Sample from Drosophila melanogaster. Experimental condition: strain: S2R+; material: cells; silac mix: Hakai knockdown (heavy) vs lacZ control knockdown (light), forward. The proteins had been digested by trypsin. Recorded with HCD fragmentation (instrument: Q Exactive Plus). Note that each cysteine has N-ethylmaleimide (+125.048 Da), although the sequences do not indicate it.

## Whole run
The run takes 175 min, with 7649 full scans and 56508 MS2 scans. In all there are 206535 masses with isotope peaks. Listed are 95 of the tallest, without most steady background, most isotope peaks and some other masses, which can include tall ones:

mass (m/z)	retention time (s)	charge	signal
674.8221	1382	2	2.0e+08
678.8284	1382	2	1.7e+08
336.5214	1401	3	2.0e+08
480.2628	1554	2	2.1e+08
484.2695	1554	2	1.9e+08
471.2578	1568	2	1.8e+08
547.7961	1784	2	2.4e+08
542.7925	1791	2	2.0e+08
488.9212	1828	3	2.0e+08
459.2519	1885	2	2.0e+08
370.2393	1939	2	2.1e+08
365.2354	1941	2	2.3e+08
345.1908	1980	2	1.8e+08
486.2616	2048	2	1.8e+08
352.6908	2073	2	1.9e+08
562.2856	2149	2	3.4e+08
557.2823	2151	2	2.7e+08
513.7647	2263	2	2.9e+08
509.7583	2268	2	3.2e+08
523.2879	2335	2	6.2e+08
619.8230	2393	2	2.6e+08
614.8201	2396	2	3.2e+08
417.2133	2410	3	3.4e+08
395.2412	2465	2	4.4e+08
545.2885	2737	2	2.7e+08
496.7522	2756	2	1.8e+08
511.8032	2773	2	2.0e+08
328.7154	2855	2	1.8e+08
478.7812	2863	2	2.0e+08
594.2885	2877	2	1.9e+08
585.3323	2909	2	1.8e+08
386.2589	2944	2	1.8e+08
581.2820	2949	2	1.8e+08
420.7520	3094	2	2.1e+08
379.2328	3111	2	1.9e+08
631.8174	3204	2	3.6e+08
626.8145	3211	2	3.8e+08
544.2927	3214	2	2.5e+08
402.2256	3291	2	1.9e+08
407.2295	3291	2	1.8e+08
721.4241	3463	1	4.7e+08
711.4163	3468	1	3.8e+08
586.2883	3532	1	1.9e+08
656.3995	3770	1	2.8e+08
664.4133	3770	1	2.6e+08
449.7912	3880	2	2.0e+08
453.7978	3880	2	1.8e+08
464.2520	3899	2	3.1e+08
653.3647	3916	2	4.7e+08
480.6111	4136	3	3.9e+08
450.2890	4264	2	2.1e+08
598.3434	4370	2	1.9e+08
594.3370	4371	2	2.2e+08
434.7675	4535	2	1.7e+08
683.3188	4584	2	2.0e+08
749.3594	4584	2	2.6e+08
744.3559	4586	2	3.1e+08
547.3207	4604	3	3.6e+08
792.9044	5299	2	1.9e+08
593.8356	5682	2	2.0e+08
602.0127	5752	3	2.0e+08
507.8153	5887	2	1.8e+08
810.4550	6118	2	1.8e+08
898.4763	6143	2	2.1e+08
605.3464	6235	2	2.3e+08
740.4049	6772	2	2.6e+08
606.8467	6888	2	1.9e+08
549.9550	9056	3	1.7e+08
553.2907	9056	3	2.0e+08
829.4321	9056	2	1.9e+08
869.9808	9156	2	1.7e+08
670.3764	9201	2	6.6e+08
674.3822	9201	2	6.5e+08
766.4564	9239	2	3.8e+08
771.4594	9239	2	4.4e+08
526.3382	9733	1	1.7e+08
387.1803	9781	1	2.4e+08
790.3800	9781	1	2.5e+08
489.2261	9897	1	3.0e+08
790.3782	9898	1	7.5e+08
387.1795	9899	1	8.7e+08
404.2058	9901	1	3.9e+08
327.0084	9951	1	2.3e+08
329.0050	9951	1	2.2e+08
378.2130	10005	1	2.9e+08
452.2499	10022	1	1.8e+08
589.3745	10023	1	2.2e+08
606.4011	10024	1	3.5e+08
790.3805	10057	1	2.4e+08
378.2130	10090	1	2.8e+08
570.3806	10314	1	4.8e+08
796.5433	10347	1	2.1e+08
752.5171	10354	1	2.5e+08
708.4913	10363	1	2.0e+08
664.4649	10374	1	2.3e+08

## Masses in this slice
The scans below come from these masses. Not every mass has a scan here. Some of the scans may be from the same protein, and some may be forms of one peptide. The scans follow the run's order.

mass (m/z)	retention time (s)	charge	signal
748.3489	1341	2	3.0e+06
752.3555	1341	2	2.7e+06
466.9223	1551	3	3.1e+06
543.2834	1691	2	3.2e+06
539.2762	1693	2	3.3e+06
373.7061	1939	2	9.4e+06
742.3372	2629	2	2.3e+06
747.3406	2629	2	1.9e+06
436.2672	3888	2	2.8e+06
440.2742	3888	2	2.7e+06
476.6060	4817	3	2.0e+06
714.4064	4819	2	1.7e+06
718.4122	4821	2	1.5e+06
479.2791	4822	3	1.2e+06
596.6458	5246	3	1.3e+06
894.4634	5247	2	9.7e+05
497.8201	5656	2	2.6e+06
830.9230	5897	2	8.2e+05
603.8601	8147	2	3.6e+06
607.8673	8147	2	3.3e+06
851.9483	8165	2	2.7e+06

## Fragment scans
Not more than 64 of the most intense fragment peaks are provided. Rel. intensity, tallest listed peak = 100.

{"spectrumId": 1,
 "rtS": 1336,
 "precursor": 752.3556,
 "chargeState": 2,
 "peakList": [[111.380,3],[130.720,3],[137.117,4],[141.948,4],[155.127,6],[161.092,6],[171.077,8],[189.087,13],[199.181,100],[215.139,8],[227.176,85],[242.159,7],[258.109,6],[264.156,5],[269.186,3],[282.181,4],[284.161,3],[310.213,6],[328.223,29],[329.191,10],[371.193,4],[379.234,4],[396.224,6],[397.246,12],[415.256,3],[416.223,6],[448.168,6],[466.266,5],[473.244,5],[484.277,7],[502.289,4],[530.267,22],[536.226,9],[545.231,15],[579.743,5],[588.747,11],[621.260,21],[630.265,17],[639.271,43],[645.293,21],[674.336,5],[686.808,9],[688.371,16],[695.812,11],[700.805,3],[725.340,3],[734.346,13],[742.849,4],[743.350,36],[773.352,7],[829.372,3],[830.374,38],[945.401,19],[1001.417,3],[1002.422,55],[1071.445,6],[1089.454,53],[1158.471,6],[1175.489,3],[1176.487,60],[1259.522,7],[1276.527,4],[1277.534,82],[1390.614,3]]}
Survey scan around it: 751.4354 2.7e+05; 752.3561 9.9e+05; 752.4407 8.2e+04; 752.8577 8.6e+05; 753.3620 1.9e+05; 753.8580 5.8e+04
Candidate sequences:
1) LLTSSGDGQDGGSSSK[Label:13C(6)15N(2)] | firm
Source protein: Vacuolar protein sorting 33B (Vps33B, Q9VBR1)
Marked peaks: 199.181 = a2 | 227.176 = b2 | 1277.534 = y14 | 1176.487 = y13 | 1002.422 = y11 | 1089.454 = y12 | 639.271 = y14(2+) | 830.374 = y9 | 743.350 = precursor-H2O(2+) | 328.223 = b3 | 530.267 = y6 | 645.293 = y7 | 945.401 = y10 | 630.265 = y14-H2O(2+) | 545.231 = y12(2+) | 189.087 = internal TS | 397.246 = b4-H2O | 588.747 = y13(2+) | 695.812 = y15(2+) | 329.191 = y3 | 686.808 = y15-H2O(2+) | 536.226 = y12-H2O(2+) | 215.139 = internal LT | 171.077 = internal TS-H2O | 484.277 = b5-H2O | 242.159 = y2 | 1259.522 = y14-H2O | 773.352 = y8 | 155.127 = y1 | 310.213 = b3-H2O | 416.223 = y4 | 161.092 = internal TS-CO | 579.743 = y13-H2O(2+) | 674.336 = b7 | 473.244 = y5 | 502.289 = b5 | 137.117 = y1-H2O | 1390.614 = y15 | 415.256 = b4

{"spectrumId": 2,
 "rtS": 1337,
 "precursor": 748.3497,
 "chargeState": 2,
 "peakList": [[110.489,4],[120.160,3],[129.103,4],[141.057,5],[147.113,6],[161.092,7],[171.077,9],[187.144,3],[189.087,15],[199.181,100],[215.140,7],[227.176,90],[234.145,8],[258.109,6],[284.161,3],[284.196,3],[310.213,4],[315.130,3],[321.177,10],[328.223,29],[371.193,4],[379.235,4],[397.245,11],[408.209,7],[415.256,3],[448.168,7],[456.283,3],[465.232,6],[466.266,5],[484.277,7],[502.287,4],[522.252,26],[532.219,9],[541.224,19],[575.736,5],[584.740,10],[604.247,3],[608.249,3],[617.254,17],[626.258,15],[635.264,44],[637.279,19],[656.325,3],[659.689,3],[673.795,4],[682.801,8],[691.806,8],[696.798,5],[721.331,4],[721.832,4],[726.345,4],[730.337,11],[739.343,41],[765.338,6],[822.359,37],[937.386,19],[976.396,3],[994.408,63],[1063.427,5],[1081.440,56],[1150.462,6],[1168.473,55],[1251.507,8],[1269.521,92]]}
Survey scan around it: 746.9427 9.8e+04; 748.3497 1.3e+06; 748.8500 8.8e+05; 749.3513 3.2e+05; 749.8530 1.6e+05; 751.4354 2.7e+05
Against scan 1, this peptide measures about 8.01 Da lighter. The peaks in common include scan 1's b2, b3, b4 and b5. Moved by the same mass: scan 1's y1 to 147.113, y2 to 234.145, y3 to 321.177, y4 to 408.209, y5 to 465.232.
Candidate sequences:
1) LLTSSGDGQDGGSSSK | firm
Source protein: Vacuolar protein sorting 33B (Vps33B, Q9VBR1)
Marked peaks: 199.181 = a2 | 1269.521 = y14 | 227.176 = b2 | 994.408 = y11 | 1081.440 = y12 | 1168.473 = y13 | 635.264 = y14(2+) | 739.343 = precursor-H2O(2+) | 822.359 = y9 | 328.223 = b3 | 522.252 = y6 | 541.224 = y12(2+) | 937.386 = y10 | 637.279 = y7 | 189.087 = internal TS | 626.258 = y14-H2O(2+) | 397.245 = b4-H2O | 584.740 = y13(2+) | 321.177 = y3 | 171.077 = internal TS-H2O | 532.219 = y12-H2O(2+) | 691.806 = y15(2+) | 234.145 = y2 | 682.801 = y15-H2O(2+) | 1251.507 = y14-H2O | 484.277 = b5-H2O | 215.140 = internal LT | 161.092 = internal TS-CO | 408.209 = y4 | 147.113 = y1 | 765.338 = y8 | 1150.462 = y13-H2O | 465.232 = y5 | 1063.427 = y12-H2O | 575.736 = y13-H2O(2+) | 310.213 = b3-H2O | 129.103 = y1-H2O | 502.287 = b5 | 415.256 = b4 | 976.396 = y11-H2O | 187.144 = internal LT-CO | 656.325 = b7-H2O

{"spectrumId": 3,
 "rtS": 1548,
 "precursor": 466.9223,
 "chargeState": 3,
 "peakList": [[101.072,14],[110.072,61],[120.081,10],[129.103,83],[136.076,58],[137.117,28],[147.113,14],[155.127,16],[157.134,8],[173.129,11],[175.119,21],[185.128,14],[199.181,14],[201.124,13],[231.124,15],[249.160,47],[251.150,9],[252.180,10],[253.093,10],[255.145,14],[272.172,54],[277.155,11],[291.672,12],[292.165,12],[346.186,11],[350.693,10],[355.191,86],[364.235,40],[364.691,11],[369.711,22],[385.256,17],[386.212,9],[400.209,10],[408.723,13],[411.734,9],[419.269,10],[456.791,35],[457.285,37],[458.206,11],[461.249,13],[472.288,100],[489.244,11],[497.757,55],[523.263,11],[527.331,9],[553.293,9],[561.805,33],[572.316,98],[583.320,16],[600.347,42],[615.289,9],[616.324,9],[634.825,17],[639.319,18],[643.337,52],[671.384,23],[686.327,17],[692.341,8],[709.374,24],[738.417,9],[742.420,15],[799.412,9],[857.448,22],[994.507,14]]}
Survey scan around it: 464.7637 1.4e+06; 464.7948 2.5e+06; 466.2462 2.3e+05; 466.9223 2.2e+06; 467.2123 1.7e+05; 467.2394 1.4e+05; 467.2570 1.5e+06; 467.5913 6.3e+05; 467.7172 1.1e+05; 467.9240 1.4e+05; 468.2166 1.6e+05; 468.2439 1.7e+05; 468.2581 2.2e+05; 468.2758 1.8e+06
Candidate sequences:
1) IYKHDAAQSLPR | firm
Source protein: Vacuolar protein sorting 33B (Vps33B, Q9VBR1)
Marked peaks: 472.288 = y4 | 110.072 = Imm-H | 136.076 = Imm-Y | 497.757 = y9(2+) | 272.172 = y2 | 643.337 = y11(2+) | 249.160 = a2 | 600.347 = y5 | 561.805 = y10(2+) | 671.384 = y6 | 857.448 = y8 | 175.119 = y1 | 385.256 = y3 | 634.825 = y11-NH3(2+) | 583.320 = y5-NH3 | 742.420 = y7 | 255.145 = y2-NH3 | 101.072 = Imm-Q | 994.507 = y9 | 201.124 = internal SL | 461.249 = precursor-NH3(3+) | 292.165 = y5-NH3(2+) | 291.672 = y5-H2O(2+) | 364.691 = b6(2+) | 277.155 = b2 | 489.244 = y9-NH3(2+) | 173.129 = internal SL-CO | 253.093 = internal HD | 400.209 = b7(2+) | 799.412 = b7 | 553.293 = y10-NH3(2+)

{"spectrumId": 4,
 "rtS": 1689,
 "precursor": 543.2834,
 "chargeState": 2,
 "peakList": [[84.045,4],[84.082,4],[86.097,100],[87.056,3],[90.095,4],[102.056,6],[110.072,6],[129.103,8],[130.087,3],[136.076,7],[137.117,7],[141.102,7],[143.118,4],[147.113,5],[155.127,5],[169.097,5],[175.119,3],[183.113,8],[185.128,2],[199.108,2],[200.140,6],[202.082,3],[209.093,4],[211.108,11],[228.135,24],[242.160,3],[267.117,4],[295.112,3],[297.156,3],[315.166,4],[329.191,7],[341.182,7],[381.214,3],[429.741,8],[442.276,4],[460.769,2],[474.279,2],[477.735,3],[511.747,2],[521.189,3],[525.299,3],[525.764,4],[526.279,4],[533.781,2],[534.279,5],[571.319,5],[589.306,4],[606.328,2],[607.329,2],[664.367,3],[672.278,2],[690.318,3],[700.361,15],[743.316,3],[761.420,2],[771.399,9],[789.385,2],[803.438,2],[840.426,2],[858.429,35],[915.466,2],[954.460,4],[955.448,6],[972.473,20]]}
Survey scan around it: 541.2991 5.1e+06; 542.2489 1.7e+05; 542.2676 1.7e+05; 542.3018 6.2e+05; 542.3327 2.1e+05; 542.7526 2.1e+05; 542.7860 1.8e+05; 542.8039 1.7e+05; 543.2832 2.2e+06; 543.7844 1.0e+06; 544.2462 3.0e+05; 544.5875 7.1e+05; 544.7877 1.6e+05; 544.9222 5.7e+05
Candidate sequences:
1) INSAEELSSK[Label:13C(6)15N(2)] | firm
Source protein: Vacuolar protein sorting 33B (Vps33B, Q9VBR1)
Marked peaks: 86.097 = Imm-L/I | 858.429 = y8 | 228.135 = b2 | 972.473 = y9 | 700.361 = y6 | 211.108 = b2-NH3 | 771.399 = y7 | 137.117 = y1-H2O | 329.191 = y3 | 102.056 = Imm-E | 200.140 = a2 | 955.448 = y9-NH3 | 571.319 = y5 | 534.279 = precursor-H2O(2+) | 155.127 = y1 | 84.045 = Imm-E-H2O | 315.166 = b3 | 442.276 = y4 | 954.460 = y9-H2O | 477.735 = y9-H2O(2+) | 87.056 = Imm-N | 242.160 = y2 | 297.156 = b3-H2O | 202.082 = internal NS | 840.426 = y8-H2O

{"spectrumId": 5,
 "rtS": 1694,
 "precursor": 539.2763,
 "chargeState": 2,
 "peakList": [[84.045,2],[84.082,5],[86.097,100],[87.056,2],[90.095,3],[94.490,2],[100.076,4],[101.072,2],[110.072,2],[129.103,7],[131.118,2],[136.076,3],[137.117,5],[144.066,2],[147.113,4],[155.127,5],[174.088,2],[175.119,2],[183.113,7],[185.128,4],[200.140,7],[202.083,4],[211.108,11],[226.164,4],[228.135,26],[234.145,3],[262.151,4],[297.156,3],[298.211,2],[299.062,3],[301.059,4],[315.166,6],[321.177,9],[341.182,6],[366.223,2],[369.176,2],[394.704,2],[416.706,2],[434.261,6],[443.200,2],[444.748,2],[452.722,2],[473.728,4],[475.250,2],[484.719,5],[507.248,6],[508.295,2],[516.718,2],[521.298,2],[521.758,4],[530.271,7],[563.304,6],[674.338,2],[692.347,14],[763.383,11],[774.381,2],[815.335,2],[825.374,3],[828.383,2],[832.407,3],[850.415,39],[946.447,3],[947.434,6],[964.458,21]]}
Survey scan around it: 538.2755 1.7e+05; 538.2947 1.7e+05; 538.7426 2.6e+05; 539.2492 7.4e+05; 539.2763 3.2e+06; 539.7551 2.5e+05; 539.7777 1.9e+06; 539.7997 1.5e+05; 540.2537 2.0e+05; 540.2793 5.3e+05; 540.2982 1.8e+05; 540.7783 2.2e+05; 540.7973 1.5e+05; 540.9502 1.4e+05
Compared with scan 4, this peptide measures about 8.01 Da lighter. The peaks in common include that scan's b2 and b3. Moved by the same mass: that scan's y1 to 147.113, y2 to 234.145, y3 to 321.177, y4 to 434.261, y5 to 563.304.
Candidate sequences:
1) INSAEELSSK | firm
Source protein: Vacuolar protein sorting 33B (Vps33B, Q9VBR1)
Marked peaks: 86.097 = Imm-L/I | 850.415 = y8 | 228.135 = b2 | 964.458 = y9 | 692.347 = y6 | 211.108 = b2-NH3 | 763.383 = y7 | 321.177 = y3 | 530.271 = precursor-H2O(2+) | 129.103 = y1-H2O | 200.140 = a2 | 563.304 = y5 | 434.261 = y4 | 947.434 = y9-NH3 | 315.166 = b3 | 84.082 = Imm-K-NH3 | 473.728 = y9-H2O(2+) | 147.113 = y1 | 202.083 = internal NS | 297.156 = b3-H2O | 946.447 = y9-H2O | 832.407 = y8-H2O | 234.145 = y2 | 84.045 = Imm-E-H2O | 674.338 = y6-H2O | 87.056 = Imm-N | 369.176 = b4-NH3 | 416.706 = y8-H2O(2+) | 174.088 = internal NS-CO

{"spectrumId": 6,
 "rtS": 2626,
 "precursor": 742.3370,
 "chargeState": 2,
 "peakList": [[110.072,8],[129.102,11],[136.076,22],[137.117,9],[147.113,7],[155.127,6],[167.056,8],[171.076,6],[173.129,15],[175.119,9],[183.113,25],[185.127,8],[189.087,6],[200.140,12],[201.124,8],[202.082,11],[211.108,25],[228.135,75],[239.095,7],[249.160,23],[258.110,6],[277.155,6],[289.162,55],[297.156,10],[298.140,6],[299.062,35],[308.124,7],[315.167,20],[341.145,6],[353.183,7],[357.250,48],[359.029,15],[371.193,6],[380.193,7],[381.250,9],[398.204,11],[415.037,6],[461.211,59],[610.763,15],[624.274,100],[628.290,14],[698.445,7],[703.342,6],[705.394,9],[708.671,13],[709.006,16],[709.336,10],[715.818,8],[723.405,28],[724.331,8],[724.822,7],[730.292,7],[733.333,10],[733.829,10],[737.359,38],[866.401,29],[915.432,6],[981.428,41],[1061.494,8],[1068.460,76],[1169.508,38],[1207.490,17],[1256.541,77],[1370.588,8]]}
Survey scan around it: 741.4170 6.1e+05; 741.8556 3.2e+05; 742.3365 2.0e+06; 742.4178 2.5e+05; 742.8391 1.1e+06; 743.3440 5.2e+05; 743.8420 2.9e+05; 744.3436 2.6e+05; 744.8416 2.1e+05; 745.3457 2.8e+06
Candidate sequences:
1) LNSTSDEIYGDNR | firm
Source protein: Vacuolar protein sorting 33B (Vps33B, Q9VBR1)
Marked peaks: 624.274 = y5 | 1256.541 = y11 | 1068.460 = y9 | 228.135 = b2 | 461.211 = y4 | 289.162 = y2 | 981.428 = y8 | 1169.508 = y10 | 737.359 = y6 | 866.401 = y7 | 211.108 = b2-NH3 | 249.160 = internal IY-CO | 136.076 = Imm-Y | 315.167 = b3 | 200.140 = a2 | 202.082 = internal NS | 398.204 = b4-H2O | 733.829 = precursor-NH3(2+) | 297.156 = b3-H2O | 733.333 = precursor-H2O(2+) | 175.119 = y1 | 1370.588 = y12 | 730.292 = b7-NH3 | 298.140 = b3-NH3 | 277.155 = internal IY | 189.087 = internal ST | 171.076 = internal ST-H2O

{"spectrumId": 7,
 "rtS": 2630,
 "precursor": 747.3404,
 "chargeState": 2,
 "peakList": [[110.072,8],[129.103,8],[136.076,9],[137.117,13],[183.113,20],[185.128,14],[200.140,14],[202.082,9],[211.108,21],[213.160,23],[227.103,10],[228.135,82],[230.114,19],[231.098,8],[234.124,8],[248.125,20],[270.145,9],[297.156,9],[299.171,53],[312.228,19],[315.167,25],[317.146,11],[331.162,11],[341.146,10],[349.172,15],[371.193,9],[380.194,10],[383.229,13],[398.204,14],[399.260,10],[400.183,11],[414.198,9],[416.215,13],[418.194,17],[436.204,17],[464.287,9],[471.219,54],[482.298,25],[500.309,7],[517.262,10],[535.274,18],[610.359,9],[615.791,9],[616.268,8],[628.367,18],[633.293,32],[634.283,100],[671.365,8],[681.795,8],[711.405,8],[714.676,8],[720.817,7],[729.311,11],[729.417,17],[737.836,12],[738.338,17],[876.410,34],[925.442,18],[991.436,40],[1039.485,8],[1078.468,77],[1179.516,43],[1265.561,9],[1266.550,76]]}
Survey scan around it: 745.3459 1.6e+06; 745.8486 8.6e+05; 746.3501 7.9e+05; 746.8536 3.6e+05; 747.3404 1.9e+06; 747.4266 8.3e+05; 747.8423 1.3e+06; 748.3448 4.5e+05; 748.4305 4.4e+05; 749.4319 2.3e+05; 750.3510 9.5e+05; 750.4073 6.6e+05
Compared with scan 6, the neutral mass is about 10.01 Da heavier. The peaks in common include scan 6's b2 and b3. Shifted by that mass: scan 6's y1 to 185.128, y2 to 299.171, y4 to 471.219, y5 to 634.283, y7 to 876.410.
Candidate sequences:
1) LNSTSDEIYGDNR[Label:13C(6)15N(4)] | firm
Source protein: Vacuolar protein sorting 33B (Vps33B, Q9VBR1)
Marked peaks: 634.283 = y5 | 228.135 = b2 | 1078.468 = y9 | 1266.550 = y11 | 471.219 = y4 | 299.171 = y2 | 1179.516 = y10 | 991.436 = y8 | 876.410 = y7 | 315.167 = b3 | 211.108 = b2-NH3 | 738.338 = precursor-H2O(2+) | 185.128 = y1 | 200.140 = a2 | 398.204 = b4-H2O | 416.215 = b4 | 729.311 = b7-H2O | 136.076 = Imm-Y | 202.082 = internal NS | 297.156 = b3-H2O | 414.198 = y3 | 616.268 = y5-H2O | 681.795 = y12-H2O(2+)

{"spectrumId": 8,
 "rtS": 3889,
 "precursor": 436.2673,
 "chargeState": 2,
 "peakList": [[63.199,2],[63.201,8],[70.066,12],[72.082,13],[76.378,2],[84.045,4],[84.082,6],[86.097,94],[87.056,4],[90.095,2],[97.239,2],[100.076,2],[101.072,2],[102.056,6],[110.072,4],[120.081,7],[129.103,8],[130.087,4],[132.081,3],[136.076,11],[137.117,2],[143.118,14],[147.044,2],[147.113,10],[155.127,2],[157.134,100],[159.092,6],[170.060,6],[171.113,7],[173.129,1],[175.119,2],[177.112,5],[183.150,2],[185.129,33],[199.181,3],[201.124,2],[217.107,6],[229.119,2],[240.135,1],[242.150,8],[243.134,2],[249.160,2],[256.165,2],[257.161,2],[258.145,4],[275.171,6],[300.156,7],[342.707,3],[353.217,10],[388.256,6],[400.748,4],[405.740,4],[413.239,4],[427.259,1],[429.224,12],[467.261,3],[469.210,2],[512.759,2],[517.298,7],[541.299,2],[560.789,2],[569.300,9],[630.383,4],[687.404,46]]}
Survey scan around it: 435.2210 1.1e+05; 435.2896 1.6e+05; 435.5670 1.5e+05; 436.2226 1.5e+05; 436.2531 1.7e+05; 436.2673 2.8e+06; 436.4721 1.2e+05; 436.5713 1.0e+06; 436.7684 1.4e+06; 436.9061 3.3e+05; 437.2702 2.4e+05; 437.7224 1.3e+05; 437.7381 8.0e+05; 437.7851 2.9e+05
Candidate sequences:
1) ALGLELQK | firm
Source protein: Vacuolar protein sorting 33B (Vps33B, Q9VBR1)
Marked peaks: 157.134 = a2 | 86.097 = Imm-L/I | 687.404 = y6 | 185.129 = b2 | 143.118 = internal LG-CO | 147.113 = y1 | 129.103 = y1-H2O | 242.150 = b3 | 171.113 = internal LG | 300.156 = internal GLE | 517.298 = y4 | 84.082 = Imm-K-NH3 | 102.056 = Imm-E | 388.256 = y3 | 275.171 = y2 | 400.748 = y7(2+) | 130.087 = y1-NH3 | 413.239 = internal LGLE | 630.383 = y5 | 258.145 = y2-NH3 | 84.045 = Imm-E-H2O | 101.072 = Imm-Q | 257.161 = y2-H2O | 243.134 = internal LE | 427.259 = precursor-H2O(2+)

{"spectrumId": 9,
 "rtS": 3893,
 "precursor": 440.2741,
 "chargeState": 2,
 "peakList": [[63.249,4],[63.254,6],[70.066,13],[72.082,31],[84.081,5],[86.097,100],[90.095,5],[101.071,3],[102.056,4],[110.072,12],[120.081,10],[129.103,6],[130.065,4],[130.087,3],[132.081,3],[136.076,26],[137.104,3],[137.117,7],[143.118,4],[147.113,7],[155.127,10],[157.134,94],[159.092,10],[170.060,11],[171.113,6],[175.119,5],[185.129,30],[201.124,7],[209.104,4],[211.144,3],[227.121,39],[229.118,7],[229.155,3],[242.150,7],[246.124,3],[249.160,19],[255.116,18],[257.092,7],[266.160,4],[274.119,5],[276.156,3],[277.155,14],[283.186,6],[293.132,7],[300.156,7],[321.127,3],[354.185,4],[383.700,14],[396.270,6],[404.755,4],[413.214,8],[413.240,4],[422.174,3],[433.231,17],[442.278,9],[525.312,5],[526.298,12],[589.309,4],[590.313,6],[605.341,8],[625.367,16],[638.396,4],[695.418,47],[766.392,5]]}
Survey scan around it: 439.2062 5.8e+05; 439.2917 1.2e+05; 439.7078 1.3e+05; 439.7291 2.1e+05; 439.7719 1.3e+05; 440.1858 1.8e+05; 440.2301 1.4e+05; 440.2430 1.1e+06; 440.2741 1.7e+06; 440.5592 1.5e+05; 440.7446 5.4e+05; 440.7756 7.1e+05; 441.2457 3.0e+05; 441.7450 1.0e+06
Against scan 8, this peptide measures about 8.01 Da heavier. Recurring here: that scan's b2 and b3. Moved by the same mass: that scan's y1 to 155.127, y2 to 283.186, y3 to 396.270, y4 to 525.312, y5 to 638.396.
Candidate sequences:
1) ALGLELQK[Label:13C(6)15N(2)] | firm
Source protein: Vacuolar protein sorting 33B (Vps33B, Q9VBR1)
Marked peaks: 86.097 = Imm-L/I | 157.134 = a2 | 695.418 = y6 | 185.129 = b2 | 155.127 = y1 | 137.117 = y1-H2O | 242.150 = b3 | 300.156 = internal GLE | 283.186 = y2 | 396.270 = y3 | 171.113 = internal LG | 525.312 = y4 | 102.056 = Imm-E | 413.240 = internal LGLE | 143.118 = internal LG-CO | 266.160 = y2-NH3 | 638.396 = y5 | 404.755 = y7(2+) | 101.071 = Imm-Q

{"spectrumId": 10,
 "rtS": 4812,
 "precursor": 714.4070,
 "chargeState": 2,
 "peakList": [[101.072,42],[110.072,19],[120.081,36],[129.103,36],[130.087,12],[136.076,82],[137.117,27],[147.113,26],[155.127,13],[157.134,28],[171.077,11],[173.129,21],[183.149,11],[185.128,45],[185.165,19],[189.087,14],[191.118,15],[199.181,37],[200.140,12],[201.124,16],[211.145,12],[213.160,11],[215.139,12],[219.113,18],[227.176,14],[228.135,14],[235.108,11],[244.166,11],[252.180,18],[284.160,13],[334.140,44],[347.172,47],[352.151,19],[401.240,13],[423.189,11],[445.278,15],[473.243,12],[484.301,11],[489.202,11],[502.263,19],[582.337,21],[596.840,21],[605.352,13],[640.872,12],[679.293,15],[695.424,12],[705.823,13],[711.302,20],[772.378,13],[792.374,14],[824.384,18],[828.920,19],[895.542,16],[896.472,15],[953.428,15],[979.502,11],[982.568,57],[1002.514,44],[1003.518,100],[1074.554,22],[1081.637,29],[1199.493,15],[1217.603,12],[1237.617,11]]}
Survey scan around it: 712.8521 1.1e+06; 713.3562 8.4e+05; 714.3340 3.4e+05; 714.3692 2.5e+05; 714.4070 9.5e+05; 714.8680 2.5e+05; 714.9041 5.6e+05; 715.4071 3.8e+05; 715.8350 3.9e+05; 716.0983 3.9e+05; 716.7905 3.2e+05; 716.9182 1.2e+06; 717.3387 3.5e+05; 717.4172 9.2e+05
Candidate sequences:
1) FAQVSSLIHAQVK | firm
Source protein: Vacuolar protein sorting 33B (Vps33B, Q9VBR1)
Marked peaks: 982.568 = y9 | 347.172 = b3 | 101.072 = Imm-Q | 120.081 = Imm-F | 129.103 = y1-H2O | 1081.637 = y10 | 147.113 = y1 | 582.337 = y5 | 596.840 = y11-NH3(2+) | 110.072 = Imm-H | 219.113 = b2 | 895.542 = y8 | 445.278 = y4 | 191.118 = a2 | 401.240 = internal SSLI | 605.352 = y11(2+) | 695.424 = y6 | 640.872 = y12(2+) | 130.087 = y1-NH3

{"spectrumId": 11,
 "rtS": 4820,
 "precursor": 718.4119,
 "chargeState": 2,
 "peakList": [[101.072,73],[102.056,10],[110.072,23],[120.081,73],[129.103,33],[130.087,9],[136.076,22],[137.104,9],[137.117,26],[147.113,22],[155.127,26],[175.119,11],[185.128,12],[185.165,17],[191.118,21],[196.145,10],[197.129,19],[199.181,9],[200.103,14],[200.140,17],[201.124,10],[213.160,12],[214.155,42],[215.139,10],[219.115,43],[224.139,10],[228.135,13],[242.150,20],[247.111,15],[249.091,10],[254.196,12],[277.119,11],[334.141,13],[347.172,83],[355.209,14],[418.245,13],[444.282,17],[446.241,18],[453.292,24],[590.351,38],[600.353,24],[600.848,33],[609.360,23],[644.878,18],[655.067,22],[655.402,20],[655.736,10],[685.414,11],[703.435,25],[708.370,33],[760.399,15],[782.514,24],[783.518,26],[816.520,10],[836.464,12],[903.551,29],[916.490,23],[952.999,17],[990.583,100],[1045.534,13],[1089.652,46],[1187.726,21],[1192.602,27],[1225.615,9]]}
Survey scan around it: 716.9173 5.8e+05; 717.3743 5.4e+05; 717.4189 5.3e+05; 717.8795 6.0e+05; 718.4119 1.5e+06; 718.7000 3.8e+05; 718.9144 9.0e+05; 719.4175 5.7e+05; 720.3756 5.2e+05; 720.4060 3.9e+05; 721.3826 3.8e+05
Compared with scan 10, the neutral mass is about 8.01 Da heavier. The peaks in common include that scan's b2 and b3. Moved by the same mass: scan 10's y1 to 155.127, y4 to 453.292, y5 to 590.351, y6 to 703.435, y8 to 903.551.
Candidate sequences:
1) FAQVSSLIHAQVK[Label:13C(6)15N(2)] | firm
Source protein: Vacuolar protein sorting 33B (Vps33B, Q9VBR1)
Marked peaks: 990.583 = y9 | 347.172 = b3 | 101.072 = Imm-Q | 120.081 = Imm-F | 1089.652 = y10 | 219.115 = b2 | 590.351 = y5 | 600.848 = y11-NH3(2+) | 903.551 = y8 | 137.117 = y1-H2O | 155.127 = y1 | 703.435 = y6 | 600.353 = y11-H2O(2+) | 453.292 = y4 | 110.072 = Imm-H | 609.360 = y11(2+) | 191.118 = a2 | 644.878 = y12(2+) | 446.241 = b4 | 200.140 = internal QV-CO | 200.103 = internal AQ | 228.135 = internal QV | 418.245 = a4 | 254.196 = y2 | 201.124 = internal SL | 816.520 = y7

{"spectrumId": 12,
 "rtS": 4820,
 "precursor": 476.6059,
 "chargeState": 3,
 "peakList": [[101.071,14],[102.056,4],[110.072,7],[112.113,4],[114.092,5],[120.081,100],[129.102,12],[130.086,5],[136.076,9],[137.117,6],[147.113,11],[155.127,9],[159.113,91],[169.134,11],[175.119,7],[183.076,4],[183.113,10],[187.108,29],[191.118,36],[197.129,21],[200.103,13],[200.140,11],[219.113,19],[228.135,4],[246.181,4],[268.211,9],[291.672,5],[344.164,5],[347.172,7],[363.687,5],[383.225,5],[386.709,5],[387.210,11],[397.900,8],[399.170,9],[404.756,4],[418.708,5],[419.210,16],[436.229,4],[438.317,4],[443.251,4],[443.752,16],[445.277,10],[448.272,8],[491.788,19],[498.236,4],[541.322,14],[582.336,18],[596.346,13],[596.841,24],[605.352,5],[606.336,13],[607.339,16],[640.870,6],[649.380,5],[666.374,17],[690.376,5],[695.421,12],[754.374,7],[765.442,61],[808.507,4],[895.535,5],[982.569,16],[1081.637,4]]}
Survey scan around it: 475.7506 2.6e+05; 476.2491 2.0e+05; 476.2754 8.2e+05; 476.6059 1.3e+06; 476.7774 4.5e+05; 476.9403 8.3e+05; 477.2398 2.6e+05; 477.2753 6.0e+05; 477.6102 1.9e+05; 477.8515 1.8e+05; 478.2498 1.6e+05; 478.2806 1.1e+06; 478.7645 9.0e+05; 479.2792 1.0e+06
Same neutral mass as scan 10, in a different charge state and at about the same time. Recurring here: scan 10's y4, y5, y6, y8, y9, y10, y11(2+) and y12(2+).
Candidate sequences:
1) FAQVSSLIHAQVK | firm
Source protein: Vacuolar protein sorting 33B (Vps33B, Q9VBR1)
Marked peaks: 120.081 = Imm-F | 159.113 = internal VS-CO | 191.118 = a2 | 187.108 = internal VS | 596.841 = y11-NH3(2+) | 491.788 = y9(2+) | 219.113 = b2 | 582.336 = y5 | 982.569 = y9 | 541.322 = y10(2+) | 101.071 = Imm-Q | 200.103 = internal AQ | 596.346 = y11-H2O(2+) | 695.421 = y6 | 129.102 = y1-H2O | 147.113 = y1 | 200.140 = internal QV-CO | 445.277 = y4 | 448.272 = y8(2+) | 347.172 = b3 | 110.072 = Imm-H | 640.870 = y12(2+) | 130.086 = y1-NH3 | 895.535 = y8 | 605.352 = y11(2+) | 291.672 = y5(2+) | 228.135 = internal QV | 1081.637 = y10 | 404.756 = y7(2+) | 808.507 = y7 | 246.181 = y2 | 436.229 = internal HAQV

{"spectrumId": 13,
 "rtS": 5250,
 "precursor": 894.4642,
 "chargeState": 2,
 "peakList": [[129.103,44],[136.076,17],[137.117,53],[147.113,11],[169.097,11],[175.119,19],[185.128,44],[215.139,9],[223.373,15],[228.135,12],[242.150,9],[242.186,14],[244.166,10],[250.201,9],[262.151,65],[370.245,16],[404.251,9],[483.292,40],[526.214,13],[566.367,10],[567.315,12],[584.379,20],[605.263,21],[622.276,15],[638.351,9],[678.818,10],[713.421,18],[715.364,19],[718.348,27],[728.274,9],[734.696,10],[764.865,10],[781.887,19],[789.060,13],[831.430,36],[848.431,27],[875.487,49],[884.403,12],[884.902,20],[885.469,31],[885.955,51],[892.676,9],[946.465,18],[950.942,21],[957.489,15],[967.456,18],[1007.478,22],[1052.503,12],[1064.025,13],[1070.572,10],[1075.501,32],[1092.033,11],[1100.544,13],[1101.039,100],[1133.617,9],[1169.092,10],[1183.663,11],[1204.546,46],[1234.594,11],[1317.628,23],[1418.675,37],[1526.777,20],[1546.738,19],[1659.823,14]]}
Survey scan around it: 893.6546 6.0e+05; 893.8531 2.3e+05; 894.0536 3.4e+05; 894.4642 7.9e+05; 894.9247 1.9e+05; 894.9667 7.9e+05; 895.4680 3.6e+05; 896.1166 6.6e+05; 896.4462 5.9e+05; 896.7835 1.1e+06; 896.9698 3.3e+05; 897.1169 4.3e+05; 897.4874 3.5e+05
Candidate sequences:
1) KLQTLEEDILNNDSR | firm
Source protein: Vacuolar protein sorting 33B (Vps33B, Q9VBR1)
Marked peaks: 262.151 = y2 | 885.955 = precursor-NH3(2+) | 1204.546 = y10 | 1418.675 = y12 | 831.430 = y7 | 1075.501 = y9 | 718.348 = y6 | 1317.628 = y11 | 605.263 = y5 | 1526.777 = b13 | 584.379 = b5 | 175.119 = y1 | 1546.738 = y13 | 946.465 = y8 | 713.421 = b6 | 370.245 = b3 | 957.489 = b8 | 242.186 = b2 | 1659.823 = y14 | 228.135 = internal LN | 1183.663 = b10 | 1070.572 = b9 | 764.865 = y13-H2O(2+) | 566.367 = b5-H2O | 215.139 = internal TL | 242.150 = internal LQ

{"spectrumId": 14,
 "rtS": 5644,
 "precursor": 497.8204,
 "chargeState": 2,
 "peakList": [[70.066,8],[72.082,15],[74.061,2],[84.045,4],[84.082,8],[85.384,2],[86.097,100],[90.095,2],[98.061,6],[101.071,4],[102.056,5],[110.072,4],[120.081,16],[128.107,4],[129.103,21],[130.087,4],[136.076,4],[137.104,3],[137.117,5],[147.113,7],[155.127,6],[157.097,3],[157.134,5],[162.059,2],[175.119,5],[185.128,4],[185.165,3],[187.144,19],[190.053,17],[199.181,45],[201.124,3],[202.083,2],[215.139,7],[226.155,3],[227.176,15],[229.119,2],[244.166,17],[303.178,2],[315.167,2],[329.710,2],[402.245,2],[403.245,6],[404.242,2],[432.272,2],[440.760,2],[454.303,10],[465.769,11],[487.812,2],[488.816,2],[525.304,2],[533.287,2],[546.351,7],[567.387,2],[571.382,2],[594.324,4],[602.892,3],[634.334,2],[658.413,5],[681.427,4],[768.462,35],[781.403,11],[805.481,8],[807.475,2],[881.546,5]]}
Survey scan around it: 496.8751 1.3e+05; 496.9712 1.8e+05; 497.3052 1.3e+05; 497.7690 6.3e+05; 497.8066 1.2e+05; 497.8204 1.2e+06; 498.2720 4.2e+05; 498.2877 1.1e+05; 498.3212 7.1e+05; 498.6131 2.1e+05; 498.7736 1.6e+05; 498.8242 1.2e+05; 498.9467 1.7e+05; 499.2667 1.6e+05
Candidate sequences:
1) LLSNLPLPK | firm
Source protein: Vacuolar protein sorting 33B (Vps33B, Q9VBR1)
Marked peaks: 86.097 = Imm-L/I | 199.181 = a2 | 768.462 = y7 | 129.103 = y1-H2O | 244.166 = y2 | 227.176 = b2 | 454.303 = y4 | 84.082 = Imm-K-NH3 | 70.066 = Imm-P | 147.113 = y1 | 881.546 = y8 | 681.427 = y6 | 130.087 = y1-NH3 | 201.124 = internal LS | 226.155 = y2-H2O | 315.167 = internal LSN | 488.816 = precursor-H2O(2+) | 567.387 = y5 | 202.083 = internal SN | 432.272 = y8-H2O(2+)

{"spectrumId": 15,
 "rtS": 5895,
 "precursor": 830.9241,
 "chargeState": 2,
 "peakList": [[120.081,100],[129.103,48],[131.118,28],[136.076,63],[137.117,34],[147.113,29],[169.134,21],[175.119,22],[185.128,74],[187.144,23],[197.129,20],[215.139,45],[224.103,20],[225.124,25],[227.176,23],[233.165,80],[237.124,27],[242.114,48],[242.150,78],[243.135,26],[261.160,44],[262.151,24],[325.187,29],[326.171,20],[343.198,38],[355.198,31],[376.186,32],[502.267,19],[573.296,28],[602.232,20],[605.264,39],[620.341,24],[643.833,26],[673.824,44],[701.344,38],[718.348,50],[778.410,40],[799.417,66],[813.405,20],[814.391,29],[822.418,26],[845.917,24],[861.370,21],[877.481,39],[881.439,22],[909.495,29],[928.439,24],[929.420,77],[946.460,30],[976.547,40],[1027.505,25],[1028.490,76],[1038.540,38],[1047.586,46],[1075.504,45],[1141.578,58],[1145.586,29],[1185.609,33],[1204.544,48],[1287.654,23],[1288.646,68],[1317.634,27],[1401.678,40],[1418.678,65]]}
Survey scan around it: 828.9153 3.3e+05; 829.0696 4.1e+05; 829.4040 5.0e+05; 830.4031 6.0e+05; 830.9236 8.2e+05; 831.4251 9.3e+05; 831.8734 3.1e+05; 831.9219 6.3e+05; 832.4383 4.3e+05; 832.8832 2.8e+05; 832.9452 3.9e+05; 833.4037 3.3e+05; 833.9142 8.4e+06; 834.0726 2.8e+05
Candidate sequences:
1) LQTLEEDILNNDSR with an M+1 precursor | good
Source protein: Vacuolar protein sorting 33B (Vps33B, Q9VBR1)
Marked peaks: 242.150 = b2 | 1418.678 = y12 | 718.348 = y6 | 1204.544 = y10 | 1075.504 = y9 | 605.264 = y5 | 1038.540 = b9-NH3 | 343.198 = b3 | 946.460 = y8 | 325.187 = b3-H2O | 1317.634 = y11 | 225.124 = b2-NH3 | 262.151 = y2 | 175.119 = y1 | 326.171 = b3-NH3

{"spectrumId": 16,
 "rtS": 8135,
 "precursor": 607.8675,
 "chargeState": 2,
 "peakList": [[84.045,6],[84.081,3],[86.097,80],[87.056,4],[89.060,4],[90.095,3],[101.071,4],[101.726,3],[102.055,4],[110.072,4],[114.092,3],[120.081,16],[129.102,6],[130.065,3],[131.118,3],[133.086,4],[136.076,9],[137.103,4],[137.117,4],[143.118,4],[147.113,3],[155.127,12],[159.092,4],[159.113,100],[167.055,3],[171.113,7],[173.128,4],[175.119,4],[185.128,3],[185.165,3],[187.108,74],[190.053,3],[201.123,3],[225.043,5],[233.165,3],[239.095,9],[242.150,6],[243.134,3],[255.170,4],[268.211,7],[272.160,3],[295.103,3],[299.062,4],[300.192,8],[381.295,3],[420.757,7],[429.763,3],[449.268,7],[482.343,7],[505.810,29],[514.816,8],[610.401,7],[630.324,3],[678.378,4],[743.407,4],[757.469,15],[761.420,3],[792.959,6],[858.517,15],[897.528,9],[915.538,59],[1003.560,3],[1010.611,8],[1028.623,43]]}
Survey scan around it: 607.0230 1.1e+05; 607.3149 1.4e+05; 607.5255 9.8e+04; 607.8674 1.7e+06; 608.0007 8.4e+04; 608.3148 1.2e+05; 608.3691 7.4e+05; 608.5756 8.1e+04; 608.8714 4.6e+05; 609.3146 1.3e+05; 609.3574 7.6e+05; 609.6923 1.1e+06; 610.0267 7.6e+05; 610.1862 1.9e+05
Candidate sequences:
1) SVLGTFQTLLK[Label:13C(6)15N(2)] | firm
Source protein: Vacuolar protein sorting 33B (Vps33B, Q9VBR1)
Marked peaks: 159.113 = a2 | 86.097 = Imm-L/I | 187.108 = b2 | 915.538 = y8 | 1028.623 = y9 | 505.810 = y9-H2O(2+) | 120.081 = Imm-F | 858.517 = y7 | 757.469 = y6 | 155.127 = y1 | 897.528 = y8-H2O | 300.192 = b3 | 514.816 = y9(2+) | 1010.611 = y9-H2O | 610.401 = y5 | 171.113 = internal LG | 449.268 = y8-H2O(2+) | 420.757 = y7-H2O(2+) | 268.211 = y2 | 482.343 = y4 | 84.045 = Imm-Q-NH3 | 143.118 = internal LG-CO | 137.117 = y1-H2O | 101.071 = Imm-Q | 429.763 = y7(2+) | 381.295 = y3 | 272.160 = internal LGT

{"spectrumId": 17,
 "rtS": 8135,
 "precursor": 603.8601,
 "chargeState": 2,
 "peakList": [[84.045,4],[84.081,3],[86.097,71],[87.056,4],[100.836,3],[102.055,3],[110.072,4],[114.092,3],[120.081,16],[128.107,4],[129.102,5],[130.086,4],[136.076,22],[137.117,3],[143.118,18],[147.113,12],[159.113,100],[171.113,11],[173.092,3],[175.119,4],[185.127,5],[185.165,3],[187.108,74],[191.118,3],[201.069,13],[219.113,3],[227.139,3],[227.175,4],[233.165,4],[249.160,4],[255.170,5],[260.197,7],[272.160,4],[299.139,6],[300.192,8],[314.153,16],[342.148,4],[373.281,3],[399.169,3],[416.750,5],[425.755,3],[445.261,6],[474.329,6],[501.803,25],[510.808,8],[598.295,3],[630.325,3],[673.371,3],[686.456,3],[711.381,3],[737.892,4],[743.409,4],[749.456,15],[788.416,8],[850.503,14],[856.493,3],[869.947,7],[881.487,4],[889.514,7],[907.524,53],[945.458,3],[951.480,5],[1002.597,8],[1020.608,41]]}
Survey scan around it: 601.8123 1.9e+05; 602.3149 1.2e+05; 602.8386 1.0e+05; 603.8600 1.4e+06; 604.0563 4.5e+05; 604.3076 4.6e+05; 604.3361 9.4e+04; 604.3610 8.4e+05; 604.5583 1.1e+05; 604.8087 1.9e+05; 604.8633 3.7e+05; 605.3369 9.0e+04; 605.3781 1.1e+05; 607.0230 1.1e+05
Against scan 16, this peptide measures about 8.01 Da lighter. The peaks in common include scan 16's b2 and b3. Shifted by that mass: scan 16's y1 to 147.113, y2 to 260.197, y3 to 373.281, y4 to 474.329, y6 to 749.456.
Candidate sequences:
1) SVLGTFQTLLK | firm
Source protein: Vacuolar protein sorting 33B (Vps33B, Q9VBR1)
Marked peaks: 159.113 = a2 | 187.108 = b2 | 86.097 = Imm-L/I | 907.524 = y8 | 1020.608 = y9 | 501.803 = y9-H2O(2+) | 143.118 = internal LG-CO | 120.081 = Imm-F | 749.456 = y6 | 850.503 = y7 | 147.113 = y1 | 171.113 = internal LG | 300.192 = b3 | 510.808 = y9(2+) | 1002.597 = y9-H2O | 889.514 = y8-H2O | 260.197 = y2 | 474.329 = y4 | 445.261 = y8-H2O(2+) | 129.102 = y1-H2O | 416.750 = y7-H2O(2+) | 84.045 = Imm-Q-NH3 | 130.086 = y1-NH3 | 272.160 = internal LGT | 227.175 = internal LL | 84.081 = Imm-K-NH3 | 373.281 = y3 | 425.755 = y7(2+)

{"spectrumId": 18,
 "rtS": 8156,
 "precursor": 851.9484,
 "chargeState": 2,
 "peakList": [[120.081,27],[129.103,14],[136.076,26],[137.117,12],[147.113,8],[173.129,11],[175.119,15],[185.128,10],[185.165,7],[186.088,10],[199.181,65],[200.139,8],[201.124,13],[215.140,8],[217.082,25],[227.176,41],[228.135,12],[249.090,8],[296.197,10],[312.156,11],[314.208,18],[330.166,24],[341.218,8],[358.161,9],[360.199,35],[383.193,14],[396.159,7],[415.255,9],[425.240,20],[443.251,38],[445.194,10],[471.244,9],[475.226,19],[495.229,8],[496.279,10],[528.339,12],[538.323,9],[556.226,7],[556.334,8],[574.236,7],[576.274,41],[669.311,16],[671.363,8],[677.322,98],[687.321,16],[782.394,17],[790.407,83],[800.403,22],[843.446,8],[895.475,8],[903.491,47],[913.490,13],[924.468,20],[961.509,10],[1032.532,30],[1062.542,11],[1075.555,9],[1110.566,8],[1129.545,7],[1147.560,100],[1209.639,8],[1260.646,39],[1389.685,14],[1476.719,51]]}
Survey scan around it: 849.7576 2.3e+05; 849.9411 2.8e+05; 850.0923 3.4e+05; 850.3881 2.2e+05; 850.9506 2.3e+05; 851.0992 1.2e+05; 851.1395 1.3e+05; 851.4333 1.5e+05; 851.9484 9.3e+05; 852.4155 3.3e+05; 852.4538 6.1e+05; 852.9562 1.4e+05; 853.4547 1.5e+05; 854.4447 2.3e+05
Candidate sequences:
1) LLSEIDELLTTDGQR | firm
Source protein: Vacuolar protein sorting 33B (Vps33B, Q9VBR1)
Marked peaks: 1147.560 = y10 | 677.322 = y6 | 790.407 = y7 | 199.181 = a2 | 1476.719 = y13 | 903.491 = y8 | 227.176 = b2 | 576.274 = y5 | 1260.646 = y11 | 443.251 = b4 | 360.199 = y3 | 1032.532 = y9 | 217.082 = internal SE | 330.166 = internal LSE | 800.403 = b7 | 425.240 = b4-H2O | 475.226 = y4 | 314.208 = b3 | 782.394 = b7-H2O | 175.119 = y1 | 1389.685 = y12 | 201.124 = internal LS | 913.490 = b8 | 528.339 = a5 | 173.129 = internal LS-CO | 312.156 = internal LSE-H2O | 296.197 = b3-H2O | 445.194 = internal SEID | 186.088 = internal GQ | 358.161 = internal EID | 415.255 = a4 | 538.323 = b5-H2O | 471.244 = internal IDEL | 556.334 = b5 | 895.475 = b8-H2O | 215.140 = internal LT | 671.363 = b6 | 1129.545 = y10-H2O

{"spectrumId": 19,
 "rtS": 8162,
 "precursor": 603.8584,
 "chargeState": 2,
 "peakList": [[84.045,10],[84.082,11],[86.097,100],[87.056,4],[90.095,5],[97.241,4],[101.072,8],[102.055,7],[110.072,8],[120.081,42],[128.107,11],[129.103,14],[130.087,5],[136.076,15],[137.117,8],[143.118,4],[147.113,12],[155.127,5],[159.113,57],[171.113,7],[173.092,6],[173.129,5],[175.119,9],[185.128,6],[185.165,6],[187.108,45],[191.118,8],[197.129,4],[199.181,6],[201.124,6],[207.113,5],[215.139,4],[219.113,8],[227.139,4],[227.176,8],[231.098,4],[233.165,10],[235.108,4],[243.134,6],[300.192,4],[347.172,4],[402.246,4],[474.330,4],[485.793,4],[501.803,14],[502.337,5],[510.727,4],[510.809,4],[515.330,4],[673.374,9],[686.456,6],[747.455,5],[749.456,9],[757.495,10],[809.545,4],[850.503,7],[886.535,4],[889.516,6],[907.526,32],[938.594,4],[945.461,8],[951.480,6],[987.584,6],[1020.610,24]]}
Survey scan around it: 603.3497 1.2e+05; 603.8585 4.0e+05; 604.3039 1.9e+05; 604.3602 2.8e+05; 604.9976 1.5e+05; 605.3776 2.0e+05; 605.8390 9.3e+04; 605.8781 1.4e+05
The same precursor as scan 17 and at about the same time. Recurring here: that scan's b3, y1, y4, y6, y7, y8, y9 and y9(2+).
Candidate sequences:
1) SVLGTFQTLLK | firm
Source protein: Vacuolar protein sorting 33B (Vps33B, Q9VBR1)
Marked peaks: 86.097 = Imm-L/I | 159.113 = a2 | 187.108 = b2 | 120.081 = Imm-F | 907.526 = y8 | 1020.610 = y9 | 501.803 = y9-H2O(2+) | 129.103 = y1-H2O | 147.113 = y1 | 84.082 = Imm-K-NH3 | 84.045 = Imm-Q-NH3 | 749.456 = y6 | 227.176 = internal LL | 101.072 = Imm-Q | 850.503 = y7 | 171.113 = internal LG | 199.181 = internal LL-CO | 889.516 = y8-H2O | 130.087 = y1-NH3 | 143.118 = internal LG-CO | 510.809 = y9(2+) | 215.139 = internal TL | 197.129 = internal TL-H2O | 474.330 = y4 | 300.192 = b3

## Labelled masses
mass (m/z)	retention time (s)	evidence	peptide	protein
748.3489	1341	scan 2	LLTSSGDGQDGGSSSK	Vps33B
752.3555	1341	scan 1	LLTSSGDGQDGGSSSK[Label:13C(6)15N(2)]	Vps33B
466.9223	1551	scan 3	IYKHDAAQSLPR	Vps33B
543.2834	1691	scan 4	INSAEELSSK[Label:13C(6)15N(2)]	Vps33B
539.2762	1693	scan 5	INSAEELSSK	Vps33B
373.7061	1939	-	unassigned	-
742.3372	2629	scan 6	LNSTSDEIYGDNR	Vps33B
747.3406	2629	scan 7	LNSTSDEIYGDNR[Label:13C(6)15N(4)]	Vps33B
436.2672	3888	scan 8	ALGLELQK	Vps33B
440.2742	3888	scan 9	ALGLELQK[Label:13C(6)15N(2)]	Vps33B
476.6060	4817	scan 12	FAQVSSLIHAQVK	Vps33B
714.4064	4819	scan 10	FAQVSSLIHAQVK	Vps33B
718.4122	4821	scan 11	FAQVSSLIHAQVK[Label:13C(6)15N(2)]	Vps33B
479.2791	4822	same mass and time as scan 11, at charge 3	FAQVSSLIHAQVK[Label:13C(6)15N(2)]	Vps33B
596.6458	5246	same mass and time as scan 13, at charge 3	KLQTLEEDILNNDSR	Vps33B
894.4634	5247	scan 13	KLQTLEEDILNNDSR	Vps33B
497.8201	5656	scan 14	LLSNLPLPK	Vps33B
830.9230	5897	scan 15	LQTLEEDILNNDSR with an M+1 precursor	Vps33B
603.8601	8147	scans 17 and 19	SVLGTFQTLLK	Vps33B
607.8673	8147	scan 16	SVLGTFQTLLK[Label:13C(6)15N(2)]	Vps33B
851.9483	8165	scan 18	LLSEIDELLTTDGQR	Vps33B

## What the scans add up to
- Scans 1, 2, 3, 4, 5, 6, 7, 8, 9, 10, 11, 12, 13, 14, 15, 16, 17, 18 and 19: 11 peptides of Vacuolar protein sorting 33B (Vps33B, Q9VBR1). These scans cover residues 60-71, 83-93, 296-308, 312-332, 378-392, 395-409, 471-479, 494-509 and 541-550 of its 640 residues.